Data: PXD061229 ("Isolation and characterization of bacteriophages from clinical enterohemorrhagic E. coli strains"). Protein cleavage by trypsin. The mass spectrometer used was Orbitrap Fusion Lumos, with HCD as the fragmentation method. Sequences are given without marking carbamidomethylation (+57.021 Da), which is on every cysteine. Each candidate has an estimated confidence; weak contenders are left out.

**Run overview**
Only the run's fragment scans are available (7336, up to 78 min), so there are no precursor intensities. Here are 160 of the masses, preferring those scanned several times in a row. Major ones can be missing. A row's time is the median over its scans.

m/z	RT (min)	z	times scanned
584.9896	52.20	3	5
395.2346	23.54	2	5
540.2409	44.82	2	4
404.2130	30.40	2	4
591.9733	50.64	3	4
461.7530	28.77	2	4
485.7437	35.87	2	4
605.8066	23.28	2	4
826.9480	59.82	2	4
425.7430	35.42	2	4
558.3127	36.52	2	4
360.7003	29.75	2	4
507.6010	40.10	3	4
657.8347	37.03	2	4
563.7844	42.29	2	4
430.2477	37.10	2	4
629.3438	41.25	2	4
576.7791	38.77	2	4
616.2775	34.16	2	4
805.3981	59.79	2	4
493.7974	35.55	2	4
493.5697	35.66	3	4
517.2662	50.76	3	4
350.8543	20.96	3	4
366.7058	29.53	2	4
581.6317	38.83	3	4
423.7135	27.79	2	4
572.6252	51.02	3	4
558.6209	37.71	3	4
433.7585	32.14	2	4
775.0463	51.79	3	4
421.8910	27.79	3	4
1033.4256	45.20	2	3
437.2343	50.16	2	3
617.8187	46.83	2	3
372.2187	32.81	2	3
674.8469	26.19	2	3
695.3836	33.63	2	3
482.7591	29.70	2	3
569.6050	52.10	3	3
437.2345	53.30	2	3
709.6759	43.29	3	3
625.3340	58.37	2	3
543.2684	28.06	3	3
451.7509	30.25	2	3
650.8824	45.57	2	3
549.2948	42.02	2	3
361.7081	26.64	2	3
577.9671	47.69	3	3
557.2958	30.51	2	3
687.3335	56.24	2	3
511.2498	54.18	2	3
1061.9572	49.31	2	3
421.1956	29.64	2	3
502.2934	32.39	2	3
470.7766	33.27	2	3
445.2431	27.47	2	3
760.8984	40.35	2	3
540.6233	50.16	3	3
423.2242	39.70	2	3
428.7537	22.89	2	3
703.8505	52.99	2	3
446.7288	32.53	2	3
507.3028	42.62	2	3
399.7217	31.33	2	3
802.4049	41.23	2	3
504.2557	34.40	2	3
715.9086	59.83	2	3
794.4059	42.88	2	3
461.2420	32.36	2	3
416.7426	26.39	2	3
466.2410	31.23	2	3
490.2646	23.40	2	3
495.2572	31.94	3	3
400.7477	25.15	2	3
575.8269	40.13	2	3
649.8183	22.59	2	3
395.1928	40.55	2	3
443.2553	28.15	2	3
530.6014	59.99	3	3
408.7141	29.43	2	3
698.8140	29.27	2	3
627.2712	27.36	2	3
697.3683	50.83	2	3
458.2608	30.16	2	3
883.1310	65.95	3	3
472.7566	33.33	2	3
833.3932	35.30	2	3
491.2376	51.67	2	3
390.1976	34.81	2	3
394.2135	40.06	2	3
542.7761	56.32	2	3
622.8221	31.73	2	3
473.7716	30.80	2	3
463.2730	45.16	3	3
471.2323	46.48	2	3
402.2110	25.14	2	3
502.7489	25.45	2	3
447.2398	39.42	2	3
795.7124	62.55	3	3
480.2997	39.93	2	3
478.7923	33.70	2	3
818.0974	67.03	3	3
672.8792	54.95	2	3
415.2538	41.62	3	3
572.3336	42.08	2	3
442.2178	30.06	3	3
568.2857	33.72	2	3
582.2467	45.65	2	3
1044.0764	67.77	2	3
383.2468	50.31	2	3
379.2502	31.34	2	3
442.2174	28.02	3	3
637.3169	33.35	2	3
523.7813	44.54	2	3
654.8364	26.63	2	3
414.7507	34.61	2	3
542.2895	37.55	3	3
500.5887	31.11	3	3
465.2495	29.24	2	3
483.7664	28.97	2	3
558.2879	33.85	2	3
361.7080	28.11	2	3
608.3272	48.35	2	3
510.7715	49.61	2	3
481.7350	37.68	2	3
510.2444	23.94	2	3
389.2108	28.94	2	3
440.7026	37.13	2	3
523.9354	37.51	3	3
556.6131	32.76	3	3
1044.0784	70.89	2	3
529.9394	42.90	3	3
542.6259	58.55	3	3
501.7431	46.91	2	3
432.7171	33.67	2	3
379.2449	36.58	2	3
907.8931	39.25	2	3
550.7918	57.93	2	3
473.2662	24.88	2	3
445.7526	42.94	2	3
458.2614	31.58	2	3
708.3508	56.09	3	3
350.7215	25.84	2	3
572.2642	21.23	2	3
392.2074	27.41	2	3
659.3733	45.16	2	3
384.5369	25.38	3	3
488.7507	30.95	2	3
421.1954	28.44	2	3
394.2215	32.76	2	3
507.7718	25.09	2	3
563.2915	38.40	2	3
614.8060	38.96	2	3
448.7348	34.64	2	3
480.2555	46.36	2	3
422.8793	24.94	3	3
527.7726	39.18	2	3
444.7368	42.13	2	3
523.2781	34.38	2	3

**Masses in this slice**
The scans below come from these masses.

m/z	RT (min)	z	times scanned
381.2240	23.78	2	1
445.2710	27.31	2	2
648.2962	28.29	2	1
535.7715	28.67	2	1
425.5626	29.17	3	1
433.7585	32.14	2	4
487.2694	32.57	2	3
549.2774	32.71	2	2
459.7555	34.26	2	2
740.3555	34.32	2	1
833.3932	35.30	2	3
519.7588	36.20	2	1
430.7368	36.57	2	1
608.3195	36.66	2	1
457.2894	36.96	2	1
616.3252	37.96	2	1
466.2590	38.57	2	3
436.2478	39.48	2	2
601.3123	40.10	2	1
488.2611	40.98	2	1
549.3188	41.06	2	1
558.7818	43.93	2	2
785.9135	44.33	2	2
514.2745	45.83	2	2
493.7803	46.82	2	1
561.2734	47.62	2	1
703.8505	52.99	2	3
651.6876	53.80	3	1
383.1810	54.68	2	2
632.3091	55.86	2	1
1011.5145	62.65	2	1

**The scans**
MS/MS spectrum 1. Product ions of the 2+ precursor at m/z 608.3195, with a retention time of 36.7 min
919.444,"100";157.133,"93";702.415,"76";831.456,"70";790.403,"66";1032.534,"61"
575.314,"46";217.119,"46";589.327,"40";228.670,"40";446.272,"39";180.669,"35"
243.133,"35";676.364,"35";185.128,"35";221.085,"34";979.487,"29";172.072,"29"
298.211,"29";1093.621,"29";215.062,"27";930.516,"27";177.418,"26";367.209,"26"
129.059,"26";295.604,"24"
Labelled peaks:
* 589.327 = y5
* 702.415 = y6
* 831.456 = y7
* 930.516 = y8
* 172.072 = b2
ID: GNNVEITEALR 0.99

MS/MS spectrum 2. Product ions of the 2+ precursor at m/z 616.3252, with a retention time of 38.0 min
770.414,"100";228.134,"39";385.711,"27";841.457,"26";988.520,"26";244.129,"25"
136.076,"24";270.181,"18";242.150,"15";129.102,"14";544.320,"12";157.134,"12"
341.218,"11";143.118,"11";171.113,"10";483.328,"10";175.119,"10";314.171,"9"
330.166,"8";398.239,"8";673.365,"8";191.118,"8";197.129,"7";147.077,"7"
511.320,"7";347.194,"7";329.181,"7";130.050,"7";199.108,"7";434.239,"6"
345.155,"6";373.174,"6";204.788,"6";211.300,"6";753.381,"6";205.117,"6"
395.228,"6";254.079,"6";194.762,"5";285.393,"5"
Labelled peaks:
* 175.119 = y1
* 544.320 = y4
* 673.365 = y5
* 770.414 = y6
* 385.711 = y6++
* 841.457 = y7
* 988.520 = y8
* 244.129 = b3
* 753.381 = y6-NH3
* 242.150 = int LQ
ID: SGVFAPELQQR 0.99

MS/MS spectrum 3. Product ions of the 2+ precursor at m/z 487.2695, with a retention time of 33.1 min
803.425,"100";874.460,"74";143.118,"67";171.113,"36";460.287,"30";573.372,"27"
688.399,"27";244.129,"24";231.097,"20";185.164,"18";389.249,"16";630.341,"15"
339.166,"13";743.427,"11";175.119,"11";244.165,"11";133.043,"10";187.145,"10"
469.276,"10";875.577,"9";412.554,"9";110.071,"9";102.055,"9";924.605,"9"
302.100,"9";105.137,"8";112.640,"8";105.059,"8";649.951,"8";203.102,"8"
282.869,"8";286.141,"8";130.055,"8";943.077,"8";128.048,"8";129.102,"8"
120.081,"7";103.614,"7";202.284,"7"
Labelled peaks:
* 175.119 = y1
* 389.249 = y3
* 460.287 = y4
* 573.372 = y5
* 688.399 = y6
* 803.425 = y7
* 874.460 = y8
* 171.113 = b2
* 286.141 = b3
* 143.118 = a2
* 302.100 = int ADD
ID: VADDLATIR 0.99

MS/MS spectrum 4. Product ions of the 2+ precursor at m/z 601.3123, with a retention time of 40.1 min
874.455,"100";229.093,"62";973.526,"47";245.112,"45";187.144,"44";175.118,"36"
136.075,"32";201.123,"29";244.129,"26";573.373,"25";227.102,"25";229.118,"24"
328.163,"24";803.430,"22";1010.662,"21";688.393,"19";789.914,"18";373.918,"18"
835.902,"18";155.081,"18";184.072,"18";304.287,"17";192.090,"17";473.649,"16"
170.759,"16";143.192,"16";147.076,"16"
Compared with scan 3, the neutral mass is about 228.09 Da heavier. Recurring here: that scan's y1, y5, y6, y7 and y8.
Labelled peaks:
* 175.118 = y1
* 573.373 = y5
* 688.393 = y6
* 803.430 = y7
* 874.455 = y8
* 973.526 = y9
* 229.093 = b2
* 328.163 = b3
* 201.123 = int DL-CO
* 229.118 = int DL
ID: NNVADDLATIR 0.99

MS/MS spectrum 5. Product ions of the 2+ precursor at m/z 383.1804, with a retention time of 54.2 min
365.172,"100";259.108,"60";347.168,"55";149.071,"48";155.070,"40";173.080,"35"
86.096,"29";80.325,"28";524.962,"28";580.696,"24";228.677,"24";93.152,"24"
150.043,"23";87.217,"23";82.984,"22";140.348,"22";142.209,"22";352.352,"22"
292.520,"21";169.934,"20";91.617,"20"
Labelled peaks: no ion series assigned
ID: unassigned

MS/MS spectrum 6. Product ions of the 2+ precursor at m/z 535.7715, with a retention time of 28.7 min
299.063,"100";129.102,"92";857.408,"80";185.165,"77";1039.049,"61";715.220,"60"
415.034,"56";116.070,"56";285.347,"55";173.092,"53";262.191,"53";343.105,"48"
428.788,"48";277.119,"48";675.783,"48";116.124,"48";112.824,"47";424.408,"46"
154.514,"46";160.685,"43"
Labelled peaks: no ion series assigned
ID: unknown

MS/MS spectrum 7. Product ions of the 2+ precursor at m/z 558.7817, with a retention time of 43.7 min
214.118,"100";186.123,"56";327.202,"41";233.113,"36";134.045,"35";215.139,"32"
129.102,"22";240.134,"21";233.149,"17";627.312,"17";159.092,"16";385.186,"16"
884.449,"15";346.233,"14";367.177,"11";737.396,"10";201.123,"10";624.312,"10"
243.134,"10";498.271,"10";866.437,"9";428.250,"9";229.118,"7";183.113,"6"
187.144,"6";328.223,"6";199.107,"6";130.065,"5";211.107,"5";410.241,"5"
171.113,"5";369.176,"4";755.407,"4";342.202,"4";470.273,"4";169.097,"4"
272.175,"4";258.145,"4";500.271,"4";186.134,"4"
Labelled peaks:
* 134.045 = y1
* 233.113 = y2
* 258.145 = b2
* 755.407 = b6
* 884.449 = b7
* 240.134 = b2-H2O
* 624.312 = b5-H2O
* 737.396 = b6-H2O
* 866.437 = b7-H2O
* 327.202 = a3
* 342.202 = int LEV
* 367.177 = int PTW-H2O
* 385.186 = int PTW
* 498.271 = int PTWL
* 627.312 = int PTWLE
* 159.092 = immonium W
ID: EKPTWLEVD 0.99

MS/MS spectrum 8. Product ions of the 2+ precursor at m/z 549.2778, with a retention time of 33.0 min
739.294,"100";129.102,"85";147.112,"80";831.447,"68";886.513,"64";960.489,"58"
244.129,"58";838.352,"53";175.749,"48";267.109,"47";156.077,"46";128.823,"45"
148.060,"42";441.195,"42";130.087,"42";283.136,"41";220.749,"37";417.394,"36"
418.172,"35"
Labelled peaks:
* 147.112 = y1
* 831.447 = y7
* 960.489 = y8
* 267.109 = b2
* 739.294 = b6
* 838.352 = b7
* 129.102 = y1-H2O
* 130.087 = y1-NH3
ID: HEELDDVLK 0.99

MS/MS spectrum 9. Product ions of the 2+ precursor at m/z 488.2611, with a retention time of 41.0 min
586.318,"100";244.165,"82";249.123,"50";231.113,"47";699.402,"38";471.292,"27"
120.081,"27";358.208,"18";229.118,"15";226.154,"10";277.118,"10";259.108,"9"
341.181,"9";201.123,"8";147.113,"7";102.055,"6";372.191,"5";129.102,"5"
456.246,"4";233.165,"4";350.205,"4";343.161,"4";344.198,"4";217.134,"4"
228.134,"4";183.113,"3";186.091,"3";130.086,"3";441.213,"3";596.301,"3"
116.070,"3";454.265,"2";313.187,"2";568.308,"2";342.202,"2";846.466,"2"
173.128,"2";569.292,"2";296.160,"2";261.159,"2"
Labelled peaks:
* 147.113 = y1
* 244.165 = y2
* 358.208 = y3
* 471.292 = y4
* 586.318 = y5
* 699.402 = y6
* 350.205 = y6++
* 846.466 = y7
* 277.118 = b2
* 129.102 = y1-H2O
* 130.086 = y1-NH3
* 226.154 = y2-H2O
* 341.181 = y3-NH3
* 454.265 = y4-NH3
* 568.308 = y5-H2O
* 569.292 = y5-NH3
* 259.108 = b2-H2O
* 372.191 = b3-H2O
* 102.055 = a1
* 249.123 = a2
* 201.123 = int ID-CO
* 228.134 = int LN
* 229.118 = int ID
* 233.165 = int FI-CO
* 261.159 = int FI
* 342.202 = int IDL
* 343.161 = int DLN
* 456.246 = int IDLN
* 120.081 = immonium F
ID: EFIDLNPK 0.99

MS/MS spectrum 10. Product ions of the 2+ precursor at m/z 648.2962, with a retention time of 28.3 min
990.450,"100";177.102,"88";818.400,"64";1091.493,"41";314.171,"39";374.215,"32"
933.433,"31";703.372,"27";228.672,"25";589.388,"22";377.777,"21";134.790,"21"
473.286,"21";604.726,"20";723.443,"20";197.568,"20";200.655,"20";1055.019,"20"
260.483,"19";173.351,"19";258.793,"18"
Labelled peaks:
* 374.215 = y3
* 473.286 = y4
* 703.372 = y6
* 818.400 = y7
* 933.433 = y8
* 990.450 = y9
* 1091.493 = y10
* 177.102 = a2
ID: GFTGDDTEVQAR 0.99

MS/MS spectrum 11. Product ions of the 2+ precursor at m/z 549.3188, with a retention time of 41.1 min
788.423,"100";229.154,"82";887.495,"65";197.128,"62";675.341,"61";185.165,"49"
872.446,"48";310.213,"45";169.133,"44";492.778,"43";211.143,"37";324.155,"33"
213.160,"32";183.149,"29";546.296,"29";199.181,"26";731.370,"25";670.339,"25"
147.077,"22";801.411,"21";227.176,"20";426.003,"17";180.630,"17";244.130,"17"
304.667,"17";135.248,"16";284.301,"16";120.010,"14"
Labelled peaks:
* 546.296 = y5
* 675.341 = y6
* 788.423 = y7
* 887.495 = y8
* 492.778 = y9++
* 211.143 = b2
* 310.213 = b3
* 183.149 = a2
* 169.133 = int PV-CO
* 185.165 = int VI-CO
* 197.128 = int PV
* 213.160 = int VI
ID: LPVIELSNGR 0.99

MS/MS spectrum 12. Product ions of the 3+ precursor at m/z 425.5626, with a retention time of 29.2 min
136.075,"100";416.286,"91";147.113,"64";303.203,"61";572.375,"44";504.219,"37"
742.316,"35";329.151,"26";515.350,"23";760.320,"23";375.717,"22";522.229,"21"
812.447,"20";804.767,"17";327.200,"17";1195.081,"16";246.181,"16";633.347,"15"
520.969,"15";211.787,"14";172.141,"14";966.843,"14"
Labelled peaks:
* 147.113 = y1
* 246.181 = y2
* 303.203 = y3
* 416.286 = y4
* 515.350 = y5
* 572.375 = y6
* 760.320 = b7
* 522.229 = b5-H2O
* 742.316 = b7-H2O
* 327.200 = int GVIG
* 136.075 = immonium Y
ID: EAHTTYGVIGVK 0.99

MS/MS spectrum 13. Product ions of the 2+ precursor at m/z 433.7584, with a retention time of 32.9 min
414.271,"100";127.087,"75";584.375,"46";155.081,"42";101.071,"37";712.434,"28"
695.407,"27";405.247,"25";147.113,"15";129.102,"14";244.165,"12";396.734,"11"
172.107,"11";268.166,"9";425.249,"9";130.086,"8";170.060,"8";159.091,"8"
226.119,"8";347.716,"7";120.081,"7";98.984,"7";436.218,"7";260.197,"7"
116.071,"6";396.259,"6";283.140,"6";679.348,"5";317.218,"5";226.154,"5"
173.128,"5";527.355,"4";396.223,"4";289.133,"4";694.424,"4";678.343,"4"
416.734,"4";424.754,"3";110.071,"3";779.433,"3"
Labelled peaks:
* 147.113 = y1
* 260.197 = y2
* 317.218 = y3
* 414.271 = y4
* 527.355 = y5
* 584.375 = y6
* 712.434 = y7
* 405.247 = y8++
* 155.081 = b2
* 283.140 = b3
* 129.102 = y1-H2O
* 130.086 = y1-NH3
* 396.259 = y4-H2O
* 695.407 = y7-NH3
* 396.734 = y8-NH3++
* 436.218 = b5-NH3
* 127.087 = a2
* 424.754 = p-H2O++
* 425.249 = p-NH3++
* 226.119 = int PQ
* 268.166 = int GIP
* 396.223 = int PQGI
* 101.071 = immonium Q
ID: GPQGIPGLK 0.99

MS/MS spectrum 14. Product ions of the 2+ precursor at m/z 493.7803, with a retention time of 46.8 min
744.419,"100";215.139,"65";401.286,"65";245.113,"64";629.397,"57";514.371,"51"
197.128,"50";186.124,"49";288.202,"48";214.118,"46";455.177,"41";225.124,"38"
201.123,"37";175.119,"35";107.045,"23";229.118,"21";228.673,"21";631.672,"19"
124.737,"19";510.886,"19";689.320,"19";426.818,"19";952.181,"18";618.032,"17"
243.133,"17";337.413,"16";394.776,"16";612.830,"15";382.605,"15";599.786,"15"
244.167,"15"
Labelled peaks:
* 175.119 = y1
* 288.202 = y2
* 401.286 = y3
* 514.371 = y4
* 629.397 = y5
* 744.419 = y6
* 243.133 = b2
* 225.124 = b2-H2O
* 455.177 = b4-H2O
* 215.139 = a2
* 201.123 = int LD-CO
* 229.118 = int LD
ID: ELDDLIIR 0.99

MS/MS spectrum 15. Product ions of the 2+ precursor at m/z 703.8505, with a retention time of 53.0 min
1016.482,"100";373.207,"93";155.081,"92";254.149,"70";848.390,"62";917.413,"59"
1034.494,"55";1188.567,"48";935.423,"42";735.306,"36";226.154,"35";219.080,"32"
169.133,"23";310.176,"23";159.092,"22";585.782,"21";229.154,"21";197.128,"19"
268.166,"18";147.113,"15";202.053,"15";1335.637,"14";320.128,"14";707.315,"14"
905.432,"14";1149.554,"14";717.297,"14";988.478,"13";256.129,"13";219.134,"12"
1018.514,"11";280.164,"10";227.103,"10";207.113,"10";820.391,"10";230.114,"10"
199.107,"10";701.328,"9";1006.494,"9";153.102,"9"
Labelled peaks:
* 219.134 = y2
* 373.207 = y4
* 735.306 = b6
* 848.390 = b7
* 935.423 = b8
* 1034.494 = b9
* 1188.567 = b11
* 717.297 = b6-H2O
* 917.413 = b8-H2O
* 1016.482 = b9-H2O
* 585.782 = b11-H2O++
* 207.113 = a2
* 707.315 = a6
* 1006.494 = a9
* 155.081 = int PG
* 169.133 = int VP-CO
* 197.128 = int VP
* 254.149 = int VPG
ID: FSDFTHISVPGVT 0.85

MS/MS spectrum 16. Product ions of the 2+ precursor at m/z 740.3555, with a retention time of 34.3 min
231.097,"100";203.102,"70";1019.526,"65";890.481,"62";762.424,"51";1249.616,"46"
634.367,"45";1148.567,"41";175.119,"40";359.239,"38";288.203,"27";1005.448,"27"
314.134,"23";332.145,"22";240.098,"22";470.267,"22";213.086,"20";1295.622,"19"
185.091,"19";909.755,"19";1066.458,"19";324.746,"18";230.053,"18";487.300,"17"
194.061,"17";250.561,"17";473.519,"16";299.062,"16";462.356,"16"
Labelled peaks:
* 175.119 = y1
* 288.203 = y2
* 359.239 = y3
* 487.300 = y4
* 634.367 = y5
* 762.424 = y6
* 890.481 = y7
* 1019.526 = y8
* 1148.567 = y9
* 1249.616 = y10
* 231.097 = b2
* 332.145 = b3
* 470.267 = y4-NH3
* 213.086 = b2-H2O
* 314.134 = b3-H2O
* 203.102 = a2
ID: TETEEQQFQAIR 0.99

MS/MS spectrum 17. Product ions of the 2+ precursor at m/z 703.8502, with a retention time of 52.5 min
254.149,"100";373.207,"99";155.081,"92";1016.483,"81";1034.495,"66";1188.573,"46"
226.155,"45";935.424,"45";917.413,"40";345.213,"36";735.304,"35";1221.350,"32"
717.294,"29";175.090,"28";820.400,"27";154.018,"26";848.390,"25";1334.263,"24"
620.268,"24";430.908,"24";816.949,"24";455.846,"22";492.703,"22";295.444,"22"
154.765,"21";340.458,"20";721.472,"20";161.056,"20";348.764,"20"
Same precursor as scan 15. The peaks in common include that scan's b6, b7, b8, b9, b11 and y4.
Labelled peaks:
* 373.207 = y4
* 735.304 = b6
* 848.390 = b7
* 935.424 = b8
* 1034.495 = b9
* 1188.573 = b11
* 717.294 = b6-H2O
* 917.413 = b8-H2O
* 1016.483 = b9-H2O
* 820.400 = a7
* 155.081 = int PG
* 254.149 = int VPG
ID: FSDFTHISVPGVT 0.90

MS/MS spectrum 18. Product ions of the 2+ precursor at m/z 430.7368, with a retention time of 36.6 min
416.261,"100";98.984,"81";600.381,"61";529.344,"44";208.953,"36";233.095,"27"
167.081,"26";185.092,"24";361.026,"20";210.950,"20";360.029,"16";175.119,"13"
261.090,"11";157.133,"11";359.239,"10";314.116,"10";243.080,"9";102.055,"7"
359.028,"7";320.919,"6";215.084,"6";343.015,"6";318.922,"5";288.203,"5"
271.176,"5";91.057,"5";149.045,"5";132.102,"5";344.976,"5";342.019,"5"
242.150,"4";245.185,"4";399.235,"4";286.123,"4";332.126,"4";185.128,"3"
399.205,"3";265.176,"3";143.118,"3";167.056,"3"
Labelled peaks:
* 175.119 = y1
* 288.203 = y2
* 359.239 = y3
* 416.261 = y4
* 529.344 = y5
* 265.176 = y5++
* 600.381 = y6
* 261.090 = b2
* 332.126 = b3
* 271.176 = y2-NH3
* 399.235 = y4-NH3
* 243.080 = b2-H2O
* 314.116 = b3-H2O
* 102.055 = a1
* 233.095 = a2
* 157.133 = int AL-CO
* 185.128 = int AL
* 242.150 = int ALG
ID: EMALGALR 0.99

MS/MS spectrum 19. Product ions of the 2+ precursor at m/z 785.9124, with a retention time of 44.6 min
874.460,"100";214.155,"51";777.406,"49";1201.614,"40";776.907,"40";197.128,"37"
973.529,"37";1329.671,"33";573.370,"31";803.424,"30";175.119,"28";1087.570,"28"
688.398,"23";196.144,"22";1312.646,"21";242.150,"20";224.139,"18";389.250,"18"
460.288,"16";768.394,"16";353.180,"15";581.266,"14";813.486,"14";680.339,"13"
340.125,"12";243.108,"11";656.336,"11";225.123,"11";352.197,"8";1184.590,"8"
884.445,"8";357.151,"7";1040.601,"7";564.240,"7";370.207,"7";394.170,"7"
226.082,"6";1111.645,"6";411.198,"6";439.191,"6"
Compared with scan 4, the neutral mass is about 369.20 Da heavier. The peaks in common include scan 4's y1, y5, y6, y7, y8 and y9.
Labelled peaks:
* 175.119 = y1
* 389.250 = y3
* 460.288 = y4
* 573.370 = y5
* 688.398 = y6
* 803.424 = y7
* 874.460 = y8
* 973.529 = y9
* 1087.570 = y10
* 1201.614 = y11
* 1329.671 = y12
* 242.150 = b2
* 370.207 = b3
* 768.394 = b7
* 1184.590 = y11-NH3
* 1312.646 = y12-NH3
* 656.336 = y12-H2O++
* 224.139 = b2-H2O
* 225.123 = b2-NH3
* 352.197 = b3-H2O
* 353.180 = b3-NH3
* 581.266 = b5-NH3
* 680.339 = b6-NH3
* 214.155 = a2
* 776.907 = p-H2O++
* 243.108 = int QN
* 357.151 = int QNN
* 777.406 = p-H2O++ isotope
ID: QIQNNVADDLATIR 0.99

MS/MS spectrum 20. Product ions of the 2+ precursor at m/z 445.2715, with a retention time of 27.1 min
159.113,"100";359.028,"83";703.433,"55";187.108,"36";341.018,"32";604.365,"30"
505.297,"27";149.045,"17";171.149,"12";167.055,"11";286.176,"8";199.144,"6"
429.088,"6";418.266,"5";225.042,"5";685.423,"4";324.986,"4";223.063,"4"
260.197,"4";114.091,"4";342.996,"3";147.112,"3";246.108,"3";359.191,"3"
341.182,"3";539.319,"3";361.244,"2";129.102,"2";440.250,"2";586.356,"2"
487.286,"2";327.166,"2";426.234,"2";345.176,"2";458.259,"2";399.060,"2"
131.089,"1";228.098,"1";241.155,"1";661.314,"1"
Labelled peaks:
* 147.112 = y1
* 260.197 = y2
* 361.244 = y3
* 418.266 = y4
* 505.297 = y5
* 604.365 = y6
* 703.433 = y7
* 187.108 = b2
* 286.176 = b3
* 129.102 = y1-H2O
* 487.286 = y5-H2O
* 586.356 = y6-H2O
* 685.423 = y7-H2O
* 159.113 = a2
* 171.149 = int VV-CO
* 199.144 = int VV
* 228.098 = int SGT-H2O
* 246.108 = int SGT
* 345.176 = int VSGT
* 359.191 = int SGTL
ID: SVVVSGTLK 0.99

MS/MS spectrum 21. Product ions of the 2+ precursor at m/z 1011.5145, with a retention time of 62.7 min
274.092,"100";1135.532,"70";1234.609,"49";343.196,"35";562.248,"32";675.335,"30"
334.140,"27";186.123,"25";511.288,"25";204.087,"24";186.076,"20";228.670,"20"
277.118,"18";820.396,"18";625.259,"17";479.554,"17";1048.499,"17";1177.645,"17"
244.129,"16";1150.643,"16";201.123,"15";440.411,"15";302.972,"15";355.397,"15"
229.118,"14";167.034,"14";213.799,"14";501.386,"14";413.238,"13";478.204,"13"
Labelled peaks:
* 343.196 = y4
* 511.288 = y6
* 820.396 = y9
* 1048.499 = y11
* 1135.532 = y12
* 1234.609 = y13
* 229.118 = b2
* 562.248 = b5
* 675.335 = b6
* 201.123 = a2
* 277.118 = int FE
* 334.140 = int FEG
* 413.238 = int EGLL
ID: DLFEGLLVSDLDGHPAPGVA 0.90

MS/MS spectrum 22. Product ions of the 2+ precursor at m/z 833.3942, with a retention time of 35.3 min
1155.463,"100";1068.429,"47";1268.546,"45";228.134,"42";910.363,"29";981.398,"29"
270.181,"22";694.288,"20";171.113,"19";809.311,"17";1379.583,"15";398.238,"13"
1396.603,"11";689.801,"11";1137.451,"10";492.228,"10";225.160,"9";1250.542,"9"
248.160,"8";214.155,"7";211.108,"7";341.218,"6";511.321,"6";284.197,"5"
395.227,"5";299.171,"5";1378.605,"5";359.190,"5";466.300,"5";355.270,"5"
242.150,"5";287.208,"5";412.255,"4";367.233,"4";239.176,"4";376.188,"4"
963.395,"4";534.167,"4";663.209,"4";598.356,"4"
Labelled peaks:
* 248.160 = y2
* 492.228 = y4
* 694.288 = y6
* 809.311 = y7
* 910.363 = y8
* 981.398 = y9
* 1068.429 = y10
* 1155.463 = y11
* 1268.546 = y12
* 1396.603 = y13
* 171.113 = b2
* 270.181 = b3
* 398.238 = b4
* 511.321 = b5
* 598.356 = b6
* 359.190 = y3-H2O
* 963.395 = y9-H2O
* 1137.451 = y11-H2O
* 1250.542 = y12-H2O
* 1378.605 = y13-H2O
* 1379.583 = y13-NH3
* 689.801 = y13-H2O++
* 214.155 = int QL-CO
* 228.134 = int VQ
* 242.150 = int QL
* 341.218 = int IVQ
ID: GIVQLSSATDSDDETK 0.99

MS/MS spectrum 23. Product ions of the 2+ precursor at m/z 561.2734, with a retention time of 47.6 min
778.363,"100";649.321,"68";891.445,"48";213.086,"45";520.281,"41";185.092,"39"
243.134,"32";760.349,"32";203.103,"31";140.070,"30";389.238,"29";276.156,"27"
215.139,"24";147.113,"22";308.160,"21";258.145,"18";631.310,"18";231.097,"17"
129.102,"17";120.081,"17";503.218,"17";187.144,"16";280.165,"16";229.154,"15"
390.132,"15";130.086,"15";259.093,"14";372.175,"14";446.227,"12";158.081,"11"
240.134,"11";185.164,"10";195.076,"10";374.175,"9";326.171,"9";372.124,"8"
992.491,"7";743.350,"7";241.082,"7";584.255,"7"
Labelled peaks:
* 147.113 = y1
* 276.156 = y2
* 389.238 = y3
* 520.281 = y4
* 649.321 = y5
* 778.363 = y6
* 891.445 = y7
* 446.227 = y7++
* 992.491 = y8
* 231.097 = b2
* 129.102 = y1-H2O
* 130.086 = y1-NH3
* 258.145 = y2-H2O
* 631.310 = y5-H2O
* 760.349 = y6-H2O
* 213.086 = b2-H2O
* 326.171 = b3-H2O
* 584.255 = b5-H2O
* 203.103 = a2
* 187.144 = int TL-CO
* 215.139 = int TL
* 241.082 = int EE-H2O
* 243.134 = int LE
* 259.093 = int EE
* 372.124 = int EEM-H2O
* 372.175 = int LEE
* 374.175 = int EML
* 390.132 = int EEM
* 503.218 = int LEEM
ID: ETLEEMLEK 0.99

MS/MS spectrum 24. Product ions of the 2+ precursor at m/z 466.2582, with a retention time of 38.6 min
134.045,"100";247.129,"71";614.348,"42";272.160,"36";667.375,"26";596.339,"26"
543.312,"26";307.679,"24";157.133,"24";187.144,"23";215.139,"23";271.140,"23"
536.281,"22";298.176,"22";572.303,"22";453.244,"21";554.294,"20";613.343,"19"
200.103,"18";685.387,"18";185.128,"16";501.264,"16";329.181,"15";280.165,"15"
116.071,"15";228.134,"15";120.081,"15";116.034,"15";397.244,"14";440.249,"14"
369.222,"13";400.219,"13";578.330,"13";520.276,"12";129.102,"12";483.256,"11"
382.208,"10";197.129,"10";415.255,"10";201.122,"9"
Labelled peaks:
* 134.045 = y1
* 247.129 = y2
* 215.139 = b2
* 415.255 = b4
* 543.312 = b5
* 614.348 = b6
* 685.387 = b7
* 116.034 = y1-H2O
* 197.129 = b2-H2O
* 298.176 = b3-H2O
* 397.244 = b4-H2O
* 596.339 = b6-H2O
* 667.375 = b7-H2O
* 187.144 = a2
* 157.133 = int AI-CO
* 185.128 = int AI
* 200.103 = int QA
* 201.122 = int TV
* 228.134 = int VQ
* 271.140 = int QAA
* 329.181 = int TVQ
* 400.219 = int TVQA
ID: ITTVQAAID 0.99

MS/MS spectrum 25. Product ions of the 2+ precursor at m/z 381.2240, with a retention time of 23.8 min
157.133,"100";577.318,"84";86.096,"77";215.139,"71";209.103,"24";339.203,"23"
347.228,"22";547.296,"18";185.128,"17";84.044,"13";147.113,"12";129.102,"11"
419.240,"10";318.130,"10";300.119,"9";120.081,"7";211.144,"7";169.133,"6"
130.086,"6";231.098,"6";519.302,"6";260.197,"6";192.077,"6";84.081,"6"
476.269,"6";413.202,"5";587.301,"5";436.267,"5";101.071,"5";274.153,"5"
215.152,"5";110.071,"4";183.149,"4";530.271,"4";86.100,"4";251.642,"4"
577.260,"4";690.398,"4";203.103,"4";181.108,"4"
Labelled peaks:
* 147.113 = y1
* 260.197 = y2
* 347.228 = y3
* 476.269 = y4
* 577.318 = y5
* 690.398 = y6
* 185.128 = b2
* 129.102 = y1-H2O
* 130.086 = y1-NH3
* 157.133 = a2
* 203.103 = int TE-CO
* 215.139 = int IT
* 231.098 = int TE
* 300.119 = int TES-H2O
* 318.130 = int TES
* 84.044 = immonium E-H2O
* 84.081 = immonium K-NH3
* 86.096 = immonium L/I
ID: AITESLK 0.99

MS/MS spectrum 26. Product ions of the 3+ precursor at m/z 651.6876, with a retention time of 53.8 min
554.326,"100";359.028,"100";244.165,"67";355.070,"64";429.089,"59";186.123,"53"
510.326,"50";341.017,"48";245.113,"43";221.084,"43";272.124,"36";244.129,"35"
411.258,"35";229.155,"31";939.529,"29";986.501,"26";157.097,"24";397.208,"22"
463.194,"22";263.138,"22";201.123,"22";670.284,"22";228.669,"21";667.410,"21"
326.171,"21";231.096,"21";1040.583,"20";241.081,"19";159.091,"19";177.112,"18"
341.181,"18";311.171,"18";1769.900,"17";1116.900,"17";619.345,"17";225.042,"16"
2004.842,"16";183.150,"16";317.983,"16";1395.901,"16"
Labelled peaks:
* 244.165 = y2
* 554.326 = y5
* 667.410 = y6
* 939.529 = y9
* 1040.583 = y10
* 157.097 = b2
* 272.124 = b3
* 341.181 = y3-NH3
* 670.284 = b7-NH3
* 244.129 = a3
* 311.171 = int PVN
ID: GVDLGNMIITSGQIPVNPK 0.90

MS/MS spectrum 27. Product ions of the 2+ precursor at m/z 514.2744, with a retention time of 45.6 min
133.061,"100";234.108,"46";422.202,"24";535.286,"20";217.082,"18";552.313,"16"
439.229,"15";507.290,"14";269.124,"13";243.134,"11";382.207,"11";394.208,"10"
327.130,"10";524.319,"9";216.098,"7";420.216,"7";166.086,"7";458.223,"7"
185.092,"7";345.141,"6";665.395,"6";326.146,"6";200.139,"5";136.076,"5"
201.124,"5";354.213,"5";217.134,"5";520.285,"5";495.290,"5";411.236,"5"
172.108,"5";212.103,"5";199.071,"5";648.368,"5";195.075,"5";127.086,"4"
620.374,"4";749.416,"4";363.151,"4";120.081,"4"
Labelled peaks:
* 133.061 = y1
* 234.108 = y2
* 363.151 = y3
* 439.229 = b5
* 552.313 = b6
* 665.395 = b7
* 216.098 = y2-H2O
* 217.082 = y2-NH3
* 345.141 = y3-H2O
* 458.223 = y4-H2O
* 422.202 = b5-NH3
* 535.286 = b6-NH3
* 648.368 = b7-NH3
* 411.236 = a5
* 524.319 = a6
* 212.103 = int GPG
* 243.134 = int IE
* 269.124 = int PGN
* 326.146 = int GPGN
* 382.207 = int PGNI
* 495.290 = int PGNII
ID: LGPGNIIETN 0.99

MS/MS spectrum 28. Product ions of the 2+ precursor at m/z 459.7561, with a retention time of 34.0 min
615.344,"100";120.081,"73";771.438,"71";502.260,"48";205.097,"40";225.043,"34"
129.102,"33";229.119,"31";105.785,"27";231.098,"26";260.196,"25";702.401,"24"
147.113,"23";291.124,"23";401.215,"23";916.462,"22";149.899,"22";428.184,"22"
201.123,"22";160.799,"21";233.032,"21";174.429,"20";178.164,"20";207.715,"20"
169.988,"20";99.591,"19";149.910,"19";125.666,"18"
Labelled peaks:
* 401.215 = y3
* 502.260 = y4
* 771.438 = y7
* 205.097 = b2
* 615.344 = b6
* 120.081 = immonium F
ID: FGVITPER 0.99

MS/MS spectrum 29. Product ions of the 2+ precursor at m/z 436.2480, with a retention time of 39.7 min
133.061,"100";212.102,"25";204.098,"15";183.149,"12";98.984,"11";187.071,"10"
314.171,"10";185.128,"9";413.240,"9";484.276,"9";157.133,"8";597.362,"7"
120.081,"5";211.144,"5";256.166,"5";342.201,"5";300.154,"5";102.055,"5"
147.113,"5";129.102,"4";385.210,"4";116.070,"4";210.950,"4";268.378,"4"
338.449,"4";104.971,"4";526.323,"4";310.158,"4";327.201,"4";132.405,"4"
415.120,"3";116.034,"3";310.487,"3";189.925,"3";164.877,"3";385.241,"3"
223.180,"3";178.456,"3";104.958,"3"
Labelled peaks:
* 133.061 = y1
* 204.098 = y2
* 185.128 = b2
* 314.171 = b3
* 413.240 = b4
* 526.323 = b5
* 597.362 = b6
* 116.034 = y1-NH3
* 187.071 = y2-NH3
* 157.133 = a2
* 256.166 = int LAA
* 300.154 = int AEV
* 327.201 = int LAAA
* 342.201 = int EVL
* 102.055 = immonium E
ID: LAEVLAAAN 0.99

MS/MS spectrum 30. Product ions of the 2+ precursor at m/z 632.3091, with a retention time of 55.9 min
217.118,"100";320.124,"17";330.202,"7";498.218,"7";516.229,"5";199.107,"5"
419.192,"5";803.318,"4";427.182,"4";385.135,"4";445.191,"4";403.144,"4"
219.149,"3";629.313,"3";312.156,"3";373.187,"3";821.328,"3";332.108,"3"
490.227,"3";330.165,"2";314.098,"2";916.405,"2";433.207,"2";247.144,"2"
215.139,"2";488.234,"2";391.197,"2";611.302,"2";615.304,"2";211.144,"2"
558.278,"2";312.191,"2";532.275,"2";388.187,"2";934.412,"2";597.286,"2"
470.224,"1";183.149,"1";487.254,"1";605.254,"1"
Labelled peaks:
* 217.118 = y2
* 330.202 = y3
* 320.124 = b3
* 419.192 = b4
* 490.227 = b5
* 605.254 = b6
* 821.328 = b8
* 934.412 = b9
* 199.107 = y2-H2O
* 312.191 = y3-H2O
* 803.318 = b8-H2O
* 916.405 = b9-H2O
* 391.197 = a4
* 183.149 = int LP-CO
* 211.144 = int LP
* 215.139 = int TI
* 219.149 = int FV-CO
* 247.144 = int FV
* 312.156 = int DTI-H2O
* 314.098 = int DDT-H2O
* 330.165 = int DTI
* 332.108 = int DDT
* 403.144 = int ADDT
* 433.207 = int DFVA
* 445.191 = int DDTI
ID: GDFVADDTILPT 0.99

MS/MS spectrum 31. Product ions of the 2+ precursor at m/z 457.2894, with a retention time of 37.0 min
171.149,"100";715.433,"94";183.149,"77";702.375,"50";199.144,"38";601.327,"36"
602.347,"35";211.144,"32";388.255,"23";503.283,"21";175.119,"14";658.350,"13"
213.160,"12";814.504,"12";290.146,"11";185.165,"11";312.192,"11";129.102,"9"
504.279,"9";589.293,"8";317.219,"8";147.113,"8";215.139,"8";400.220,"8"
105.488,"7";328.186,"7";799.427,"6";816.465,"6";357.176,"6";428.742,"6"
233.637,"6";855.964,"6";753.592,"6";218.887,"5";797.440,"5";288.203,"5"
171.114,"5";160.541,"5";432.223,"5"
Labelled peaks:
* 147.113 = y1
* 317.219 = y3
* 388.255 = y4
* 503.283 = y5
* 602.347 = y6
* 715.433 = y7
* 814.504 = y8
* 199.144 = b2
* 129.102 = y1-H2O
* 171.149 = a2
* 171.114 = int GL
* 185.165 = int VL-CO
* 213.160 = int VL
* 328.186 = int LVD
* 357.176 = int DAGL
ID: VVLVDAGLK 0.99

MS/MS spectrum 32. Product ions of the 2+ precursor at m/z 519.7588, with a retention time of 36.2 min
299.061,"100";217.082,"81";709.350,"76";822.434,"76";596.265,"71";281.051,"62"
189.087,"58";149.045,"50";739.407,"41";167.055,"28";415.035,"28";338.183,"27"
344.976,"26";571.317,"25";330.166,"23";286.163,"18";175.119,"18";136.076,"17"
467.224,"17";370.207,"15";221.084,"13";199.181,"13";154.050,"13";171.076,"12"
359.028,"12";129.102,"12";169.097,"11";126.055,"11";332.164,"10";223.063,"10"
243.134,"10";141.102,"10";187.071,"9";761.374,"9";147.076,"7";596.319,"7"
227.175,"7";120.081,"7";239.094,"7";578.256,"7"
Labelled peaks:
* 175.119 = y1
* 338.183 = y2
* 467.224 = y3
* 596.265 = y4
* 709.350 = y5
* 822.434 = y6
* 217.082 = b2
* 330.166 = b3
* 578.256 = y4-H2O
* 189.087 = a2
* 199.181 = int LL-CO
* 227.175 = int LL
* 243.134 = int EL
* 136.076 = immonium Y
ID: SELLEEYR 0.99

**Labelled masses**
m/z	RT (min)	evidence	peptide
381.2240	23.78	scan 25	AITESLK
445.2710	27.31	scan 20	SVVVSGTLK
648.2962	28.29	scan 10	GFTGDDTEVQAR
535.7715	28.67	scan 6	unlabelled
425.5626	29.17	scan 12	EAHTTYGVIGVK
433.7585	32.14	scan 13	GPQGIPGLK
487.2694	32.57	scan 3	VADDLATIR
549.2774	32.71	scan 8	HEELDDVLK
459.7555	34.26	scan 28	FGVITPER
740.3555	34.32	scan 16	TETEEQQFQAIR
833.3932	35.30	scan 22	GIVQLSSATDSDDETK
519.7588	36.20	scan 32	SELLEEYR
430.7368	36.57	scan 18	EMALGALR
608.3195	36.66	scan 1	GNNVEITEALR
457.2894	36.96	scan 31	VVLVDAGLK
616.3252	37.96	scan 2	SGVFAPELQQR
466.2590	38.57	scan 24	ITTVQAAID
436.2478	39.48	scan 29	LAEVLAAAN
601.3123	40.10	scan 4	NNVADDLATIR
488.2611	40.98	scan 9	EFIDLNPK
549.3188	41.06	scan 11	LPVIELSNGR
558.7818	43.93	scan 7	EKPTWLEVD
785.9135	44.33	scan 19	QIQNNVADDLATIR
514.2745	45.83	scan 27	LGPGNIIETN
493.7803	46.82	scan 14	ELDDLIIR
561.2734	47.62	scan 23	ETLEEMLEK
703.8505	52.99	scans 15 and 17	FSDFTHISVPGVT
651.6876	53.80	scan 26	GVDLGNMIITSGQIPVNPK
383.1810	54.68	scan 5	unlabelled
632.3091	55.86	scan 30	GDFVADDTILPT
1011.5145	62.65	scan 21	DLFEGLLVSDLDGHPAPGVA